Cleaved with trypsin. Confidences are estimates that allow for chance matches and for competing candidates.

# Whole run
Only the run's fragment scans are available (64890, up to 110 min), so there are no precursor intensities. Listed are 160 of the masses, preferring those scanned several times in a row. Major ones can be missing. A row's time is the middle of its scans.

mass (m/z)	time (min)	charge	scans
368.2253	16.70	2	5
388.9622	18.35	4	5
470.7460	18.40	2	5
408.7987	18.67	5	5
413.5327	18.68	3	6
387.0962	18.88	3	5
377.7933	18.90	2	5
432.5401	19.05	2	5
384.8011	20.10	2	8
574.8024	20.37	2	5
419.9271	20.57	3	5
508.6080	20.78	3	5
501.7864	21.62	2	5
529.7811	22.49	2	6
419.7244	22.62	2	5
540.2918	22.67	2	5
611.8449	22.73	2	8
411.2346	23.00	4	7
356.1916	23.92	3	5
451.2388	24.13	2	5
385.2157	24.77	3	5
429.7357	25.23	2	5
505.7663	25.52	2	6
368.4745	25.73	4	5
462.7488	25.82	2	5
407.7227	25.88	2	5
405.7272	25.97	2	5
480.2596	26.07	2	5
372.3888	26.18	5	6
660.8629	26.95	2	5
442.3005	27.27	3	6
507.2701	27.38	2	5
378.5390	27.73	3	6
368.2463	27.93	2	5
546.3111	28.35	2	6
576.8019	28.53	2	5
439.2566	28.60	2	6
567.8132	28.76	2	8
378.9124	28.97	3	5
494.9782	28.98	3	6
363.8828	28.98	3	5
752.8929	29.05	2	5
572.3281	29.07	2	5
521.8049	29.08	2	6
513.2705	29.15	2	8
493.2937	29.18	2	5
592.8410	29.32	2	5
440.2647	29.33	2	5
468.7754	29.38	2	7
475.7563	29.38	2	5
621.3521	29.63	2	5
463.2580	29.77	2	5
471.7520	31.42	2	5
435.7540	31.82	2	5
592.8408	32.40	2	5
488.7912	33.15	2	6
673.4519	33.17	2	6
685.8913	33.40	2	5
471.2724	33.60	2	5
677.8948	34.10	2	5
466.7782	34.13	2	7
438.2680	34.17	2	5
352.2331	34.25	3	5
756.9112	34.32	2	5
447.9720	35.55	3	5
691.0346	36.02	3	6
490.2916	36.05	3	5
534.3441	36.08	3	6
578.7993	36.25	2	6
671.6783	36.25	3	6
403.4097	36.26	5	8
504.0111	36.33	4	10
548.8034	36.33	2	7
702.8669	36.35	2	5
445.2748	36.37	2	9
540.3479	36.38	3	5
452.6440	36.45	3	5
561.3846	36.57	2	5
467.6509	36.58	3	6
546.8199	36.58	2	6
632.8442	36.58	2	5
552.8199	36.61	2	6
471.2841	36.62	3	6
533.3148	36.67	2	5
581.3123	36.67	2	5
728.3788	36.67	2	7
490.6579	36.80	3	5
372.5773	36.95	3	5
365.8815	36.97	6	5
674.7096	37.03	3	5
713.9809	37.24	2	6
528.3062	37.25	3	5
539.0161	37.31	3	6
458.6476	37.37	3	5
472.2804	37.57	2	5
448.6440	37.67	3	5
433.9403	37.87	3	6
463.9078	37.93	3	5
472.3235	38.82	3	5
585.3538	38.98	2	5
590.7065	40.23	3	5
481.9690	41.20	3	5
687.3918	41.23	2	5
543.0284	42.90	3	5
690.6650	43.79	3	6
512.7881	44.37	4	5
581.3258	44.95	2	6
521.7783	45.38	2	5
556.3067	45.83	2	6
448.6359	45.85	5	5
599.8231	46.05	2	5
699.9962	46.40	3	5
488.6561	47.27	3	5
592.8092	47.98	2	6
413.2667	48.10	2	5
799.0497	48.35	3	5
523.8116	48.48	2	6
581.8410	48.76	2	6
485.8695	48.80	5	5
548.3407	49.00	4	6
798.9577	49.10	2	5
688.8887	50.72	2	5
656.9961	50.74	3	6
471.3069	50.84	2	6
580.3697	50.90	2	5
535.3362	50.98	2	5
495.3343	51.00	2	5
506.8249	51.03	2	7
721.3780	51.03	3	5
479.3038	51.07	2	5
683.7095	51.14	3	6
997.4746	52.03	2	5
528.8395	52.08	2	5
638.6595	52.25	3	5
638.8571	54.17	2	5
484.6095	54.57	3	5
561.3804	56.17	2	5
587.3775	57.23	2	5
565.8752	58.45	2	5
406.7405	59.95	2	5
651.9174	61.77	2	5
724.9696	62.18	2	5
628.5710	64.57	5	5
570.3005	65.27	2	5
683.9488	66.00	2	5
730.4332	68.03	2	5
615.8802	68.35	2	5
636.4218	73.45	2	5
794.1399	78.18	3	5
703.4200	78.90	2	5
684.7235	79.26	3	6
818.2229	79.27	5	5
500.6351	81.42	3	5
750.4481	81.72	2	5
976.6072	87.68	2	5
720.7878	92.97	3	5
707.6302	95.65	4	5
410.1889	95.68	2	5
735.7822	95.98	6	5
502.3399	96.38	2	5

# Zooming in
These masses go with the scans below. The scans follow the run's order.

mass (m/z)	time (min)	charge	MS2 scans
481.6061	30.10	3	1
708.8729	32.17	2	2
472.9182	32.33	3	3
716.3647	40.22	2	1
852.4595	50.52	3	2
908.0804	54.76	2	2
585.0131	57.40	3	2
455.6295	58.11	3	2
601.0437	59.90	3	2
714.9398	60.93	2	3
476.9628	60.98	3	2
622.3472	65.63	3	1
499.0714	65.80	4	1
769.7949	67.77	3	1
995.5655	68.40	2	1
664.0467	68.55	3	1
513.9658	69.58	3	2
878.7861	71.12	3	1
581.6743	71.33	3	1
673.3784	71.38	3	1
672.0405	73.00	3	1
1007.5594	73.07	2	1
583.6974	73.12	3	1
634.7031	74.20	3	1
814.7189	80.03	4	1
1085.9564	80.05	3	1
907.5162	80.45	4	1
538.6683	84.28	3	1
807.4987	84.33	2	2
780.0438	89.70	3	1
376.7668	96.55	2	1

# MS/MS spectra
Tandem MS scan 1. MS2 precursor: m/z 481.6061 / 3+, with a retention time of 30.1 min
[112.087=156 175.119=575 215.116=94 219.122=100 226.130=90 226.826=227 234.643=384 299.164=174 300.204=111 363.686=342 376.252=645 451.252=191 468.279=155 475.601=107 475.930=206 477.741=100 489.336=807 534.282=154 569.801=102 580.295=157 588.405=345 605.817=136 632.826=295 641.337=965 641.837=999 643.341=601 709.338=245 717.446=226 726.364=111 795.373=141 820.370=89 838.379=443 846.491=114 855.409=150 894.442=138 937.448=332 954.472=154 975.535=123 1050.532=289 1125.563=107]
Candidate: [TMTpro]-AIVEEEHRR [secure]
Peaks accounted for:
112.087	immonium R-NH3
175.119	y1
226.130	y3-NH3++
234.643	y3++
299.164	y4++
363.686	y5++
376.252	b1
451.252	y3-NH3
468.279	y3
475.601	p-H2O+++
475.930	p-NH3+++
477.741	y7++
489.336	b2
534.282	y8++
580.295	y4-NH3
588.405	b3
709.338	y5-NH3
717.446	b4
726.364	y5
838.379	y6-NH3
846.491	b5
855.409	y6
937.448	y7-NH3
954.472	y7
975.535	b6
1050.532	y8-NH3

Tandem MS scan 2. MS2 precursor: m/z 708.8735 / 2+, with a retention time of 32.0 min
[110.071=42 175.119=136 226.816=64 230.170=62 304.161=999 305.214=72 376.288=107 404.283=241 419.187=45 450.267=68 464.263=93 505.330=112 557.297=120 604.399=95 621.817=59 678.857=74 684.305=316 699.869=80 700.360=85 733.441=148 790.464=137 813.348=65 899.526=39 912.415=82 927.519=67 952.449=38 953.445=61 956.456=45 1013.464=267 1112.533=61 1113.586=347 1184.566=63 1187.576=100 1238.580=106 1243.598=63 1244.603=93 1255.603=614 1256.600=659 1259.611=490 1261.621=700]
Candidate: [TMTpro]-VTVEGHADER [secure]
Peaks accounted for:
110.071	immonium H
175.119	y1
304.161	y2
305.214	whole tag
376.288	a1
404.283	b1
419.187	y3
464.263	b6++
505.330	b2
557.297	b8++
604.399	b3
621.817	b9++
684.305	y6
699.869	p-H2O++
700.360	p-NH3++
733.441	b4
790.464	b5
813.348	y7
899.526	a6
912.415	y8
927.519	b6
1013.464	y9
1113.586	b8

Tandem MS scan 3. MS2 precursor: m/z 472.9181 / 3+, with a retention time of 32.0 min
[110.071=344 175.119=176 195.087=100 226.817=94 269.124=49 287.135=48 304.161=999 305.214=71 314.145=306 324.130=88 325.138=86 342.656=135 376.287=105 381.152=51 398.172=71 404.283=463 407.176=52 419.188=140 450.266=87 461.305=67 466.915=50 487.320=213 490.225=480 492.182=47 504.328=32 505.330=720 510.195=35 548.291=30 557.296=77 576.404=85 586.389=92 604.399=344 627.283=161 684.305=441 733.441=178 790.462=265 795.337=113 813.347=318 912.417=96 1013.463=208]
The same neutral mass as scan 2, in a different charge state and at about the same time. Shared peaks include that scan's b8++, y1, y2, y3, y6, y7, y8 and y9.
Candidate: [TMTpro]-VTVEGHADER [secure]
Peaks accounted for:
110.071	immonium H
175.119	y1
195.087	GH internal
287.135	y2-NH3
304.161	y2
305.214	whole tag
314.145	y5++
324.130	EGH internal
342.656	y6++
376.287	a1
381.152	GHAD internal
398.172	y7-H2O++
404.283	b1
407.176	y7++
419.188	y3
466.915	p-H2O+++
487.320	b2-H2O
490.225	y4
505.330	b2
548.291	b8-H2O++
557.296	b8++
576.404	a3
586.389	b3-H2O
604.399	b3
627.283	y5
684.305	y6
733.441	b4
790.462	b5
795.337	y7-H2O
813.347	y7
912.417	y8
1013.463	y9

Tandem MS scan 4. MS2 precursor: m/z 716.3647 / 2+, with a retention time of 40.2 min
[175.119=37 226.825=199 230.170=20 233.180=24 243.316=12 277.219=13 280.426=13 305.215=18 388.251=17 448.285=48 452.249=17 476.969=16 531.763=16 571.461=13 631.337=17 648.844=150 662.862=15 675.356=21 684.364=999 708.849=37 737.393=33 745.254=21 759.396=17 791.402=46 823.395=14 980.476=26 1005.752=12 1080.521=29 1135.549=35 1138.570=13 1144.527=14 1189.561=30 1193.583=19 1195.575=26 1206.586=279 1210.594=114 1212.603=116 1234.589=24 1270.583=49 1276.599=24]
Candidate: [TMTpro]-M[Oxidation]NEQYSALR [probable]
Peaks accounted for:
175.119	y1
305.215	whole tag
452.249	b1
631.337	b3-CH4SO
684.364	p-CH4SO++
737.393	y6
759.396	b4-CH4SO
823.395	b4
980.476	y8
1080.521	b7-CH4SO
1144.527	b7

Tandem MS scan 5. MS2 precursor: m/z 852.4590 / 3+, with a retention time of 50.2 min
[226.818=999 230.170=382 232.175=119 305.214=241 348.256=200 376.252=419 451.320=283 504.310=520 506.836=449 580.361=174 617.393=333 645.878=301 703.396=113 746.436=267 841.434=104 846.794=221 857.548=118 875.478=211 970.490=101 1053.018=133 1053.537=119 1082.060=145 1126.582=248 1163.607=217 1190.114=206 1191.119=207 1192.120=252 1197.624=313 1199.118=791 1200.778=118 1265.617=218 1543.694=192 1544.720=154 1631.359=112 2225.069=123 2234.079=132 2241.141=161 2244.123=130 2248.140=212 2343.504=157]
Candidate: [TMTpro]-AQIEETSSDYDK[TMTpro]EK[TMTpro] [secure]
Peaks accounted for:
305.214	whole tag
348.256	a1
376.252	b1
451.320	y1
504.310	b2
506.836	y3++
580.361	y2
617.393	b3
645.878	y5++
703.396	y6++
746.436	b4
846.794	p-NH3+++
875.478	b5
1053.018	b13++
1082.060	y13-NH3++
1265.617	b9
1543.694	b11

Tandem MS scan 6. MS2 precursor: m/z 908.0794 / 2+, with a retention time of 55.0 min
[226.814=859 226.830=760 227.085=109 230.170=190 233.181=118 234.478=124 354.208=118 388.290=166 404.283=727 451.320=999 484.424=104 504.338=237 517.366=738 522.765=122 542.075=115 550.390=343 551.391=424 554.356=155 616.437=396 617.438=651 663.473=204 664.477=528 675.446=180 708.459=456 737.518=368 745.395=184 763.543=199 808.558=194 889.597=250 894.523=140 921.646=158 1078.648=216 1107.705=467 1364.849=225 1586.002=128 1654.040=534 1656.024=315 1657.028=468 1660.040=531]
Candidate: [TMTpro]-K[TMTpro]ALADSGLK[TMTpro] [probable]
Peaks accounted for:
451.320	y1
554.356	b5++
708.459	y4
737.518	b1
808.558	b2
894.523	y6
921.646	b3
1078.648	y8
1107.705	b5
1364.849	b8

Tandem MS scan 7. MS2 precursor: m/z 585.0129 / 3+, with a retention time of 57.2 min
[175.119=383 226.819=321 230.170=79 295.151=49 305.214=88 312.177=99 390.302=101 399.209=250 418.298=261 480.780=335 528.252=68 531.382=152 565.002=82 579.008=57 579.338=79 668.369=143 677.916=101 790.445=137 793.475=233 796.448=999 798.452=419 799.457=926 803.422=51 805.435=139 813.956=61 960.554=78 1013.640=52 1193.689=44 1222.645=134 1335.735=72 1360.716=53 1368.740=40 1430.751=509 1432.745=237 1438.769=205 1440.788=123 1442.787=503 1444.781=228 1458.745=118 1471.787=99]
Candidate: [TMTpro]-LIFDK[TMTpro]ESHR [secure]
Peaks accounted for:
175.119	y1
295.151	y2-NH3
305.214	whole tag
312.177	y2
390.302	a1
399.209	y3
418.298	b1
480.780	y5++
528.252	y4
531.382	b2
579.008	p-H2O+++
579.338	p-NH3+++
668.369	y8++
677.916	b6++
793.475	b4
960.554	y5
1222.645	y7
1335.735	y8

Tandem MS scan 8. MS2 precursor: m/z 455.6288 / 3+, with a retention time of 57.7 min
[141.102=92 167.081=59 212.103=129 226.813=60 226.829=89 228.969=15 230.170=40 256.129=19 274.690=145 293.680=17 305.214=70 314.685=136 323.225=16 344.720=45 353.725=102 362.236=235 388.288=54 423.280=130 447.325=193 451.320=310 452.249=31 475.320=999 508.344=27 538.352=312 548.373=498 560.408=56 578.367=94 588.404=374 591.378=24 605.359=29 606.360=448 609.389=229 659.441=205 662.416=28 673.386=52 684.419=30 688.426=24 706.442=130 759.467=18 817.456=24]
Candidate: [TMTpro]-GLIAPASK[TMTpro] [secure]
Peaks accounted for:
256.129	PAS internal
305.214	whole tag
344.720	y4-H2O++
353.725	y4++
362.236	b1
447.325	a2
451.320	y1
475.320	b2
538.352	y2
560.408	a3
588.404	b3
591.378	y3-H2O
609.389	y3
659.441	b4
688.426	y4-H2O
706.442	y4
759.467	y5-H2O

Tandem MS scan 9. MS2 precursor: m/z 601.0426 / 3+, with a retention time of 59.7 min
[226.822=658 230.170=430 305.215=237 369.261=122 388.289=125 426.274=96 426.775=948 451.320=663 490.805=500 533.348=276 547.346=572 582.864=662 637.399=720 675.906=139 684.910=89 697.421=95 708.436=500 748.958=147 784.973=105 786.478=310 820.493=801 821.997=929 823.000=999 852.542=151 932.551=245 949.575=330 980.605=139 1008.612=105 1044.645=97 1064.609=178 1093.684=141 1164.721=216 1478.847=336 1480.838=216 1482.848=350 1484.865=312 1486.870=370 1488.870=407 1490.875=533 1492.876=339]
Candidate: [TMTpro]-K[TMTpro]DQLAWK[TMTpro] [secure]
Peaks accounted for:
305.215	whole tag
369.261	b1++
426.775	b2++
451.320	y1
490.805	b3++
547.346	b4++
582.864	b5++
637.399	y2
675.906	b6++
708.436	y3
852.542	b2
932.551	y5-NH3
949.575	y5
980.605	b3
1064.609	y6
1093.684	b4
1164.721	b5

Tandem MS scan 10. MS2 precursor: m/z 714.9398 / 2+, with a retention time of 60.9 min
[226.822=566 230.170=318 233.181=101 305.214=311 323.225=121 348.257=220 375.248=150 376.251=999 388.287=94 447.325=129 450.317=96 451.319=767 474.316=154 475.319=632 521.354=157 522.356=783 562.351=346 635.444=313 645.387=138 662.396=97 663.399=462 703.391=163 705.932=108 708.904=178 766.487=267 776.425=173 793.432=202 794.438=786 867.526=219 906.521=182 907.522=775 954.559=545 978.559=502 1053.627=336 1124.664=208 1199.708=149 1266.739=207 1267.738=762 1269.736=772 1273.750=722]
Candidate: [TMTpro]-AVSTMIAK[TMTpro] [secure]
Peaks accounted for:
305.214	whole tag
348.257	a1
376.251	b1
447.325	a2
451.319	y1
475.319	b2
522.356	y2
562.351	b3
635.444	y3
645.387	b4-H2O
663.399	b4
705.932	p-H2O++
766.487	y4
776.425	b5-H2O
794.438	b5
867.526	y5
907.522	b6
954.559	y6
978.559	b7
1053.627	y7

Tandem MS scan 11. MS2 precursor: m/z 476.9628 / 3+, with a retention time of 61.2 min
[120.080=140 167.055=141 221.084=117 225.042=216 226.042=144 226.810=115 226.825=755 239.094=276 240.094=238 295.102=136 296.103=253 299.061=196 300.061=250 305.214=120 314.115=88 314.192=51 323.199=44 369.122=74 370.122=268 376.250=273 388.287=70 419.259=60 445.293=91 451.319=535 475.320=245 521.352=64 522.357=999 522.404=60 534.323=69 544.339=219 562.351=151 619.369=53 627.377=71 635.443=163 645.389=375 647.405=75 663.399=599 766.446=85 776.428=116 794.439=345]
The same neutral mass as scan 10, at another charge and at about the same time. The peaks in common include scan 10's b1, b2, b3, b4, b5, y1, y2 and y3.
Candidate: [TMTpro]-AVSTMIAK[TMTpro] [secure]
Peaks accounted for:
305.214	whole tag
376.250	b1
451.319	y1
475.320	b2
522.357	y2
544.339	b3-H2O
562.351	b3
635.443	y3
645.389	b4-H2O
663.399	b4
766.446	a5
776.428	b5-H2O
794.439	b5

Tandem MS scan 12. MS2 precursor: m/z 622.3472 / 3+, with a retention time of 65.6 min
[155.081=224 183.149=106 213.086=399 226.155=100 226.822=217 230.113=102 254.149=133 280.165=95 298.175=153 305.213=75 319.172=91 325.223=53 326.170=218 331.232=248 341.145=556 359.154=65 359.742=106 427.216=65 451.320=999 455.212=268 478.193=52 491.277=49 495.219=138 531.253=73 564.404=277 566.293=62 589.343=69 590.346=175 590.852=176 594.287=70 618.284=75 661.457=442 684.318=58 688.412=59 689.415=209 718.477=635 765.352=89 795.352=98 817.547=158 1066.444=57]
Candidate: no reliable match

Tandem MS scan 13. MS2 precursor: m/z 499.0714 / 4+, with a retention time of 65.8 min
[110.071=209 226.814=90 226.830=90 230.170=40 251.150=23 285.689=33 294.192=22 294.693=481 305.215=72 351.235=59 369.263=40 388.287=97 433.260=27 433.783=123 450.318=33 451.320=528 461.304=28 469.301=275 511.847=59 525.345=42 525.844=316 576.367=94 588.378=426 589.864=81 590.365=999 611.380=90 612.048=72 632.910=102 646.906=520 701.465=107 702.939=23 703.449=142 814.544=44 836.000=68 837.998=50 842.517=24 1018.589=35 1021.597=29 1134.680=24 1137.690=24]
Candidate: [TMTpro]-K[TMTpro]EALELLHK[TMTpro] [secure]
Peaks accounted for:
110.071	immonium H
251.150	LH internal
294.693	y2++
305.215	whole tag
351.235	y3++
369.263	b1++
433.783	b2++
451.320	y1
469.301	b3++
525.844	b4++
588.378	y2
590.365	b5++
646.906	b6++
701.465	y3
703.449	b7++
814.544	y4

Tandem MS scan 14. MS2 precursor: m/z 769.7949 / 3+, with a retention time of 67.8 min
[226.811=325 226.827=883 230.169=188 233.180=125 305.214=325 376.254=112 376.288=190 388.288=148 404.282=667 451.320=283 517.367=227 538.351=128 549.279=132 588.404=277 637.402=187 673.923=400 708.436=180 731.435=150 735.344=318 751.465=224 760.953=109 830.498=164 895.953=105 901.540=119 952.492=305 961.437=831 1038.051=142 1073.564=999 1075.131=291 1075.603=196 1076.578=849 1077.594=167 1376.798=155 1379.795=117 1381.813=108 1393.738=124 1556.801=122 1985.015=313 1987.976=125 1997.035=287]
Candidate: [TMTpro]-VFTLNEK[TMTpro]ETVSK[TMTpro] [uncertain]
Peaks accounted for:
305.214	whole tag
376.288	a1
404.282	b1
451.320	y1
538.351	y2

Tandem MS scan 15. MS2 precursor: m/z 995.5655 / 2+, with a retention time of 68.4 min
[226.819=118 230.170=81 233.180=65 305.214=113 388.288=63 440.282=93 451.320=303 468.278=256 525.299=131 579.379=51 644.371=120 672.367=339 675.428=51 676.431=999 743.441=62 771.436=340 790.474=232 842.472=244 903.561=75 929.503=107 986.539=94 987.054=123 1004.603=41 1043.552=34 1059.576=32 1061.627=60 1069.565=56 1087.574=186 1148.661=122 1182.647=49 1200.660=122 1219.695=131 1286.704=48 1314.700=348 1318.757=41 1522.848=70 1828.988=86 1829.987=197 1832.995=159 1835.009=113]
Candidate: [TMTpro]-YGFVASGTLNPQK[TMTpro] [secure]
Peaks accounted for:
305.214	whole tag
440.282	a1
451.320	y1
468.278	b1
525.299	b2
579.379	y2
644.371	a3
672.367	b3
676.431	y3
743.441	a4
771.436	b4
790.474	y4
842.472	b5
903.561	y5
929.503	b6
987.054	p-NH3++
1004.603	y6
1059.576	a8
1061.627	y7
1069.565	b8-H2O
1087.574	b8
1148.661	y8
1182.647	b9-H2O
1200.660	b9
1219.695	y9
1286.704	a10
1314.700	b10
1318.757	y10
1522.848	y12

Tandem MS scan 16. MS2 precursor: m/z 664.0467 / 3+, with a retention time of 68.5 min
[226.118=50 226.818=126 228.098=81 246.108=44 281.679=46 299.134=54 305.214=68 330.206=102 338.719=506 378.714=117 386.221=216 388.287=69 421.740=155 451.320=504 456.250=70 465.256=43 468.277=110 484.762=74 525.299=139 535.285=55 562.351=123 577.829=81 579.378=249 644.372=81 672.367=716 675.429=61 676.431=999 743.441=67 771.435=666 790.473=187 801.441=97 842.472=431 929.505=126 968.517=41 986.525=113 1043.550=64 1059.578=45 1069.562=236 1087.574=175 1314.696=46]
The same neutral mass as scan 15, at another charge and at about the same time. The peaks in common include that scan's b5, b6, b8, b10, y1, y2, y3 and y4.
Candidate: [TMTpro]-YGFVASGTLNPQK[TMTpro] [secure]
Peaks accounted for:
226.118	PQ internal
228.098	SGT-H2O internal
246.108	SGT internal
281.679	y2-NH3++
305.214	whole tag
330.206	y3-NH3++
338.719	y3++
451.320	y1
468.277	b1
525.299	b2
562.351	y2-NH3
579.378	y2
644.372	a3
672.367	b3
676.431	y3
743.441	a4
771.435	b4
790.473	y4
842.472	b5
929.505	b6
968.517	b7-H2O
986.525	b7
1059.578	a8
1069.562	b8-H2O
1087.574	b8
1314.696	b10

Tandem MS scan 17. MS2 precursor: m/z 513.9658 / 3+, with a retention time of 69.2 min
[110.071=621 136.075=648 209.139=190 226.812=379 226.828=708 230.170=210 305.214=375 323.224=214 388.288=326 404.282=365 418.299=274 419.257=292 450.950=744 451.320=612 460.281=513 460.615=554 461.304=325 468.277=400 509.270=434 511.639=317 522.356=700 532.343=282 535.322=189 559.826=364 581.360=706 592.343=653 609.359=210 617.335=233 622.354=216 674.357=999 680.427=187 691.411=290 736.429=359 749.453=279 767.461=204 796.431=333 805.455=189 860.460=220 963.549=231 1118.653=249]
Candidate: [TMTpro]-YLVSVGGALNSR [probable]
Peaks accounted for:
136.075	immonium Y
305.214	whole tag
468.277	b1
581.360	b2
617.335	y6
674.357	y7
680.427	b3
749.453	b4-H2O
767.461	b4
860.460	y9

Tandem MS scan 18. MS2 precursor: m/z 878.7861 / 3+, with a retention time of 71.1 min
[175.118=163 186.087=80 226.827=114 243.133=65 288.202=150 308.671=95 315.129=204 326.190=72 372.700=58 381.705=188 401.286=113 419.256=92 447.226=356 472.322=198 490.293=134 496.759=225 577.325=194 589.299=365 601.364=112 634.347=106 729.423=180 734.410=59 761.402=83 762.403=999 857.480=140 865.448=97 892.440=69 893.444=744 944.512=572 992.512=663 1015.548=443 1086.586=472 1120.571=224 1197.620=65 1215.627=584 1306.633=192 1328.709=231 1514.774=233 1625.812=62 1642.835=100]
Candidate: [TMTpro]-NASGQMVQGEIEAASQQEAIIR [secure]
Peaks accounted for:
175.118	y1
186.087	GQ internal
243.133	EI internal
288.202	y2
315.129	QGE internal
401.286	y3
419.256	b1
472.322	y4
490.293	b2
577.325	b3
601.364	y5
634.347	b4
729.423	y6
734.410	a5
762.403	b5
857.480	y7
865.448	a6
893.444	b6
944.512	y8
992.512	b7
1015.548	y9
1086.586	y10
1120.571	b8
1197.620	y11-H2O
1215.627	y11
1306.633	b10
1328.709	y12
1514.774	y14
1625.812	y15-NH3
1642.835	y15

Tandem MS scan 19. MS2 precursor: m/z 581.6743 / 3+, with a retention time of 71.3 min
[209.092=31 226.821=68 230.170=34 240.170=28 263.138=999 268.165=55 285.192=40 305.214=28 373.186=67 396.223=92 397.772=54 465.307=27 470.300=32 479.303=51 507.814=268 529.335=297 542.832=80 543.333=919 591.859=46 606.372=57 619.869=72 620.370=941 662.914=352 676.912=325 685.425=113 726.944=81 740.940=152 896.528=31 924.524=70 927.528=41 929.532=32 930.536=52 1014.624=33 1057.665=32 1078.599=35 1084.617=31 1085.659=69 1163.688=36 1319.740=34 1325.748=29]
Candidate: [TMTpro]-GK[TMTpro]YGAPGLQPF [secure]
Peaks accounted for:
263.138	y2
268.165	PGL internal
305.214	whole tag
373.186	y3-H2O
396.223	PGLQ internal
397.772	b2++
470.300	b3-H2O++
479.303	b3++
507.814	b4++
543.333	b5++
591.859	b6++
620.370	b7++
676.912	b8++
740.940	b9++
1014.624	b4
1057.665	a5
1085.659	b5

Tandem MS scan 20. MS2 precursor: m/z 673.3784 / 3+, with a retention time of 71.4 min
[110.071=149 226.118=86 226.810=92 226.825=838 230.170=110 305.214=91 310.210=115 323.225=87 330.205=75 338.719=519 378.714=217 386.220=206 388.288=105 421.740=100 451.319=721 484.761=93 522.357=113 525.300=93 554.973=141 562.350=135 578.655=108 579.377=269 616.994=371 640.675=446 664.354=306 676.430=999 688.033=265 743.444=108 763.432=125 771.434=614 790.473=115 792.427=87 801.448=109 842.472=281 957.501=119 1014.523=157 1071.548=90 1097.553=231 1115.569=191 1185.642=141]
Relative to scan 16, this peptide measures about 28.00 Da heavier. The peaks in common include that scan's b2, b4, b5, y1, y2, y3, y3++ and y4. Moved by the same mass: that scan's b6 to 957.501, b7 to 1014.523, b8 to 1115.569.
Candidate: [TMTpro]-YGFVAS[Formyl]GTLNPQK[TMTpro] [probable]
Peaks accounted for:
226.118	PQ internal
305.214	whole tag
330.205	y3-NH3++
338.719	y3++
451.319	y1
525.300	b2
562.350	y2-NH3
579.377	y2
676.430	y3
743.444	a4
771.434	b4
790.473	y4
842.472	b5
957.501	b6
1014.523	b7
1097.553	b8-H2O
1115.569	b8

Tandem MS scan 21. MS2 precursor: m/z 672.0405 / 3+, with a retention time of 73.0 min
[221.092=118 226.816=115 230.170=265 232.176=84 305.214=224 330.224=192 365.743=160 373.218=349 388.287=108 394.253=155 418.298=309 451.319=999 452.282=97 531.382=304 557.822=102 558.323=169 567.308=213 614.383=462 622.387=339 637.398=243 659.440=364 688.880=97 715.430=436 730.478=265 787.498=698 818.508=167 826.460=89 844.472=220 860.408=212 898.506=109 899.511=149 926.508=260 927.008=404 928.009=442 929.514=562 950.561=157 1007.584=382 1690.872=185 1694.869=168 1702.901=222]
Candidate: [TMTpro]-LLQAGYGYETYK[TMTpro] [secure]
Peaks accounted for:
221.092	GY internal
305.214	whole tag
418.298	b1
451.319	y1
531.382	b2
614.383	y2
659.440	b3
715.430	y3
730.478	b4
787.498	b5
826.460	y4-H2O
844.472	y4
950.561	b6
1007.584	b7

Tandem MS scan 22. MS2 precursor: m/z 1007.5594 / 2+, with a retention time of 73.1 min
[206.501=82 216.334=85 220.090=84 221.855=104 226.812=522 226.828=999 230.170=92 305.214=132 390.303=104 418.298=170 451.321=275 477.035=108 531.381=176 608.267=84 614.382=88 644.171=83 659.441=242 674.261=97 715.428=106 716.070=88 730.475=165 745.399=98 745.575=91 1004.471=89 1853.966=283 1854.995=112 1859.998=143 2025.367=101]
Same neutral mass as scan 21, in a different charge state and at about the same time. The peaks in common include scan 21's b1, b2, b3, b4, y1, y2 and y3.
Candidate: [TMTpro]-LLQAGYGYETYK[TMTpro] [secure]
Peaks accounted for:
305.214	whole tag
390.303	a1
418.298	b1
451.321	y1
531.381	b2
614.382	y2
659.441	b3
715.428	y3
730.475	b4

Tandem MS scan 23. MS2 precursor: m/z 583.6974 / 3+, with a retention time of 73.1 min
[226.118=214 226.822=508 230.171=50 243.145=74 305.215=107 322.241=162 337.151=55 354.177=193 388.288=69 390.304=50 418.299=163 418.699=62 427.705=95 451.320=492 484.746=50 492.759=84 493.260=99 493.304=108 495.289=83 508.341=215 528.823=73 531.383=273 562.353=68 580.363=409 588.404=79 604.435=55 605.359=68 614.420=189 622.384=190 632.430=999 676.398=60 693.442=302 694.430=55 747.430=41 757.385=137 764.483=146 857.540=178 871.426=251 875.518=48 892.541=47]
Candidate: [TMTpro]-LLTPQQALEK[TMTpro] [secure]
Peaks accounted for:
226.118	PQ internal
305.215	whole tag
354.177	PQQ internal
390.304	a1
418.299	b1
451.320	y1
531.383	b2
562.353	y2-H2O
580.363	y2
604.435	a3
614.420	b3-H2O
632.430	b3
693.442	y3
764.483	y4
857.540	b5
875.518	y5-NH3
892.541	y5

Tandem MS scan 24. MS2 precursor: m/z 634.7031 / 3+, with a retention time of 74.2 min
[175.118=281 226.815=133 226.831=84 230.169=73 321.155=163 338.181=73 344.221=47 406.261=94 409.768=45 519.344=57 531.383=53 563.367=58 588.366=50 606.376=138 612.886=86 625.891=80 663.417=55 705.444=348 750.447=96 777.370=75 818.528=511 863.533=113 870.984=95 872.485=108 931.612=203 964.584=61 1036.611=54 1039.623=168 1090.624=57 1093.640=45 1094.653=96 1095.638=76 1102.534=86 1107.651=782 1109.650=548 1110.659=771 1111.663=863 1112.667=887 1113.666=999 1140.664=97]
Candidate: [TMTpro]-LLIRPLDVTSEADR [probable]
Peaks accounted for:
175.118	y1
531.383	b2
563.367	b7++
777.370	y7
1102.534	y10
Further peaks fit a co-eluting peptide: [TMTpro]-TISVLIYR, charge 2, m/z 634.90; its peaks: y2 338.181, b2 519.344, b3 606.376, y5 663.417, b4 705.444, y6 750.447, b5 818.528, y7 863.533, b6 931.612

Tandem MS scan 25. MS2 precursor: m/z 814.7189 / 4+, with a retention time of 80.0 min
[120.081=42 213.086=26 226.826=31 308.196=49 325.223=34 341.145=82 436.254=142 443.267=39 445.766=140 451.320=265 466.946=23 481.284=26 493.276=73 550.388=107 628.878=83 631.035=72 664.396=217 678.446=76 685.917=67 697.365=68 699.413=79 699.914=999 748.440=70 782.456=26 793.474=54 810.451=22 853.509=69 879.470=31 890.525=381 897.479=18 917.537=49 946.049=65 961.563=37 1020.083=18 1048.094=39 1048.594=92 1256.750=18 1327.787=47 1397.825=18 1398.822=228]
Candidate: [TMTpro]-LK[TMTpro]EYNAAPPLQGFGISAPDQVK[TMTpro] [secure]
Peaks accounted for:
120.081	immonium F
213.086	PD internal
308.196	PPL internal
341.145	PDQ internal
436.254	PPLQ internal
445.766	y5++
451.320	y1
481.284	y6++
493.276	PPLQG internal
550.388	y2
628.878	b5++
664.396	b6++
678.446	y3
699.914	b7++
748.440	b8++
793.474	y4
853.509	b10++
890.525	y5
917.537	b11++
946.049	b12++
961.563	y6
1048.094	b14++
1048.594	y7
1256.750	b5
1327.787	b6
1398.822	b7

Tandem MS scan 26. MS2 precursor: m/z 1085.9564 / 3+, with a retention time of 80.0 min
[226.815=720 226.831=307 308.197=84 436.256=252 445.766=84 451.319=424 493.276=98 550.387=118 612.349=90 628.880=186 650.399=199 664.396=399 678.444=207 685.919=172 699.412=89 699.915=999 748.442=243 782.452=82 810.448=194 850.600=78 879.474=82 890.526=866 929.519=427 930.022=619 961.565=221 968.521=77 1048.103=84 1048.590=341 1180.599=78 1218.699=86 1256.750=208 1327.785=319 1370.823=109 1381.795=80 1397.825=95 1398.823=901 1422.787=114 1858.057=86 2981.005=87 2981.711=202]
Same neutral mass as scan 25, in a different charge state and at about the same time. The peaks in common include scan 25's b14++, y1, y2, y3, y5, y5++, y6 and y7.
Candidate: [TMTpro]-LK[TMTpro]EYNAAPPLQGFGISAPDQVK[TMTpro] [secure]
Peaks accounted for:
308.197	PPL internal
436.256	PPLQ internal
445.766	y5++
451.319	y1
493.276	PPLQG internal
550.387	y2
628.880	b5++
664.396	b6++
678.444	y3
699.915	b7++
748.442	b8++
850.600	b2
890.526	y5
929.519	y15++
930.022	y15++ M+1
961.565	y6
1048.103	b14++
1048.590	y7
1218.699	y9
1256.750	b5
1327.785	b6
1370.823	a7
1381.795	b7-NH3
1398.823	b7
1422.787	y11

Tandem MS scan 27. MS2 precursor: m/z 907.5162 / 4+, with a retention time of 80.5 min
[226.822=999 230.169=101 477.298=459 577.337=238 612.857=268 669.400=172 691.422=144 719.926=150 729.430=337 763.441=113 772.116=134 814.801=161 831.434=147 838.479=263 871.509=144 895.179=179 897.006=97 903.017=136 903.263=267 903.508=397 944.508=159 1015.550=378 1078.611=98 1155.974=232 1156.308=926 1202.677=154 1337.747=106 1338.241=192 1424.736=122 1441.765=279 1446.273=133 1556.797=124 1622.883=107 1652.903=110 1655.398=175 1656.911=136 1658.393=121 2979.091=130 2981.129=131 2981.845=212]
Candidate: [TMTpro]-K[TMTpro]TDAEALTSLK[TMTpro]DQQAVAIQMHFLR [secure]
Peaks accounted for:
477.298	b3++
577.337	b5++
612.857	b6++
669.400	b7++
719.926	b8++
729.430	b12+++
763.441	b9++
772.116	b13+++
814.801	b14+++
831.434	y6
838.479	b15+++
871.509	b16+++
895.179	b17+++
903.017	p-H2O++++
903.263	p-NH3++++
903.508	p-NH3++++ M+1
944.508	y7
1015.550	y8
1337.747	y21++
1338.241	y21++ M+1
1424.736	y12-NH3
1441.765	y12
1556.797	y13

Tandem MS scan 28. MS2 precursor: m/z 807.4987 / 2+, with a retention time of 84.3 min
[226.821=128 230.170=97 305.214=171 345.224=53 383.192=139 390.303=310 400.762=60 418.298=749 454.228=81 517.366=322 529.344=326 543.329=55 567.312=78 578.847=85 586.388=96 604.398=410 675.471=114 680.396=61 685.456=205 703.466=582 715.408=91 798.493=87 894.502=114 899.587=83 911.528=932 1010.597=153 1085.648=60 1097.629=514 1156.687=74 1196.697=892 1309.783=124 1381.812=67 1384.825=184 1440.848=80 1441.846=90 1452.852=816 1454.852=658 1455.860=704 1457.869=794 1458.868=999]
Candidate: [TMTpro]-IVSVPVGEALLGR [secure]
Peaks accounted for:
305.214	whole tag
345.224	y3
383.192	PVGE internal
390.303	a1
418.298	b1
454.228	PVGEA internal
517.366	b2
529.344	y5
567.312	PVGEAL internal
586.388	b3-H2O
604.398	b3
675.471	a4
685.456	b4-H2O
703.466	b4
715.408	y7
798.493	p-H2O++
894.502	y9-NH3
899.587	b6
911.528	y9
1010.597	y10
1085.648	b8
1097.629	y11
1156.687	b9
1196.697	y12

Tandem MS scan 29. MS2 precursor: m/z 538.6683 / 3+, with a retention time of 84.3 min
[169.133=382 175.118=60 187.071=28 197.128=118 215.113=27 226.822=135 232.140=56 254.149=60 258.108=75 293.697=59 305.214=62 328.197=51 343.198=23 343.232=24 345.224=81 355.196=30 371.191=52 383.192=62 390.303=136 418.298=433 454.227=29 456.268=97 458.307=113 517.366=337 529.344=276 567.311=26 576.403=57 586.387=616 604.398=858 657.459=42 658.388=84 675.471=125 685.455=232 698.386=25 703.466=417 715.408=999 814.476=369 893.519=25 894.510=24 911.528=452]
The same neutral mass as scan 28, at another charge and at about the same time. Recurring here: that scan's b1, b2, b3, b4, y3, y5, y7 and y9.
Candidate: [TMTpro]-IVSVPVGEALLGR [secure]
Peaks accounted for:
169.133	VP-CO internal
175.118	y1
187.071	GE internal
197.128	VP internal
215.113	y2-NH3
232.140	y2
254.149	PVG internal
258.108	GEA internal
305.214	whole tag
328.197	y3-NH3
345.224	y3
371.191	GEAL internal
383.192	PVGE internal
390.303	a1
418.298	b1
454.227	PVGEA internal
456.268	y9++
458.307	y4
517.366	b2
529.344	y5
567.311	PVGEAL internal
576.403	a3
586.387	b3-H2O
604.398	b3
658.388	y6
675.471	a4
685.455	b4-H2O
698.386	y7-NH3
703.466	b4
715.408	y7
814.476	y8
893.519	y9-H2O
894.510	y9-NH3
911.528	y9

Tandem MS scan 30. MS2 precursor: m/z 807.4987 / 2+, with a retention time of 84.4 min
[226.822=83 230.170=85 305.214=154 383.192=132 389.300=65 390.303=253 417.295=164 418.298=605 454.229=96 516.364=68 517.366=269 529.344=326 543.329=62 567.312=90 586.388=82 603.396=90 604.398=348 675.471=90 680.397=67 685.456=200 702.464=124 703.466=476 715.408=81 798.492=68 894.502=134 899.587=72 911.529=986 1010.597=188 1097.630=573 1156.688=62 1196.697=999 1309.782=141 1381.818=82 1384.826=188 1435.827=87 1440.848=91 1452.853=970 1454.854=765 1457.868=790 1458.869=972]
Same precursor as scan 28 and at about the same time. Shared peaks include that scan's b6, b9, y5, y7, y9, y10, y11 and y12.
Candidate: [TMTpro]-IVSVPVGEALLGR [secure]
Peaks accounted for:
305.214	whole tag
383.192	PVGE internal
390.303	a1
418.298	b1
454.229	PVGEA internal
517.366	b2
529.344	y5
567.312	PVGEAL internal
586.388	b3-H2O
604.398	b3
675.471	a4
685.456	b4-H2O
703.466	b4
715.408	y7
798.492	p-H2O++
894.502	y9-NH3
899.587	b6
911.529	y9
1010.597	y10
1097.630	y11
1156.688	b9
1196.697	y12

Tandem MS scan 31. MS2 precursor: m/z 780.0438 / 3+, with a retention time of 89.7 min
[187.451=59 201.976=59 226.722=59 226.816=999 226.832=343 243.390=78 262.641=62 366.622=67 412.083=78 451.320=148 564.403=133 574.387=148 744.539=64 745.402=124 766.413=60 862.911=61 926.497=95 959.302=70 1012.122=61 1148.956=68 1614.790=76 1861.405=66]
Candidate: no reliable match

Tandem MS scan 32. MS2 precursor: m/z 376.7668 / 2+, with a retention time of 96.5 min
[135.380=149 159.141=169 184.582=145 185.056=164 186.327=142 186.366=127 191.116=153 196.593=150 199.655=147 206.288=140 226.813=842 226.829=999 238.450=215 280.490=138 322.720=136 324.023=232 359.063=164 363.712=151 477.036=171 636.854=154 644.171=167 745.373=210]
Candidate: no reliable match

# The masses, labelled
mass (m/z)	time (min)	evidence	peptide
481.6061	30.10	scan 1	[TMTpro]-AIVEEEHRR
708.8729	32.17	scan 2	[TMTpro]-VTVEGHADER
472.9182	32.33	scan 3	[TMTpro]-VTVEGHADER
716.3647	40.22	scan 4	[TMTpro]-M[Oxidation]NEQYSALR
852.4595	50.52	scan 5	[TMTpro]-AQIEETSSDYDK[TMTpro]EK[TMTpro]
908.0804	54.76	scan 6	[TMTpro]-K[TMTpro]ALADSGLK[TMTpro]
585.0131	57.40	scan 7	[TMTpro]-LIFDK[TMTpro]ESHR
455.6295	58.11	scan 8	[TMTpro]-GLIAPASK[TMTpro]
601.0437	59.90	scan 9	[TMTpro]-K[TMTpro]DQLAWK[TMTpro]
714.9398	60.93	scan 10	[TMTpro]-AVSTMIAK[TMTpro]
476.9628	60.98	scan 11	[TMTpro]-AVSTMIAK[TMTpro]
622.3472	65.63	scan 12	unlabelled
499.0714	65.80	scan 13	[TMTpro]-K[TMTpro]EALELLHK[TMTpro]
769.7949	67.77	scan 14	[TMTpro]-VFTLNEK[TMTpro]ETVSK[TMTpro] (only a guess)
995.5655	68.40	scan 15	[TMTpro]-YGFVASGTLNPQK[TMTpro]
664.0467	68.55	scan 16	[TMTpro]-YGFVASGTLNPQK[TMTpro]
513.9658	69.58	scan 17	[TMTpro]-YLVSVGGALNSR
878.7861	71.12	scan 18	[TMTpro]-NASGQMVQGEIEAASQQEAIIR
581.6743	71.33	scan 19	[TMTpro]-GK[TMTpro]YGAPGLQPF
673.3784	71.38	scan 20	[TMTpro]-YGFVAS[Formyl]GTLNPQK[TMTpro]
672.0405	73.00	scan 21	[TMTpro]-LLQAGYGYETYK[TMTpro]
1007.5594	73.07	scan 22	[TMTpro]-LLQAGYGYETYK[TMTpro]
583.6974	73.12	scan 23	[TMTpro]-LLTPQQALEK[TMTpro]
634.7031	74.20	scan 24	[TMTpro]-LLIRPLDVTSEADR
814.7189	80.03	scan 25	[TMTpro]-LK[TMTpro]EYNAAPPLQGFGISAPDQVK[TMTpro]
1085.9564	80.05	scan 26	[TMTpro]-LK[TMTpro]EYNAAPPLQGFGISAPDQVK[TMTpro]
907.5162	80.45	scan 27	[TMTpro]-K[TMTpro]TDAEALTSLK[TMTpro]DQQAVAIQMHFLR
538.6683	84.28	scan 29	[TMTpro]-IVSVPVGEALLGR
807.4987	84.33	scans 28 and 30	[TMTpro]-IVSVPVGEALLGR
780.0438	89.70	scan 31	unlabelled
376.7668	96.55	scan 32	unlabelled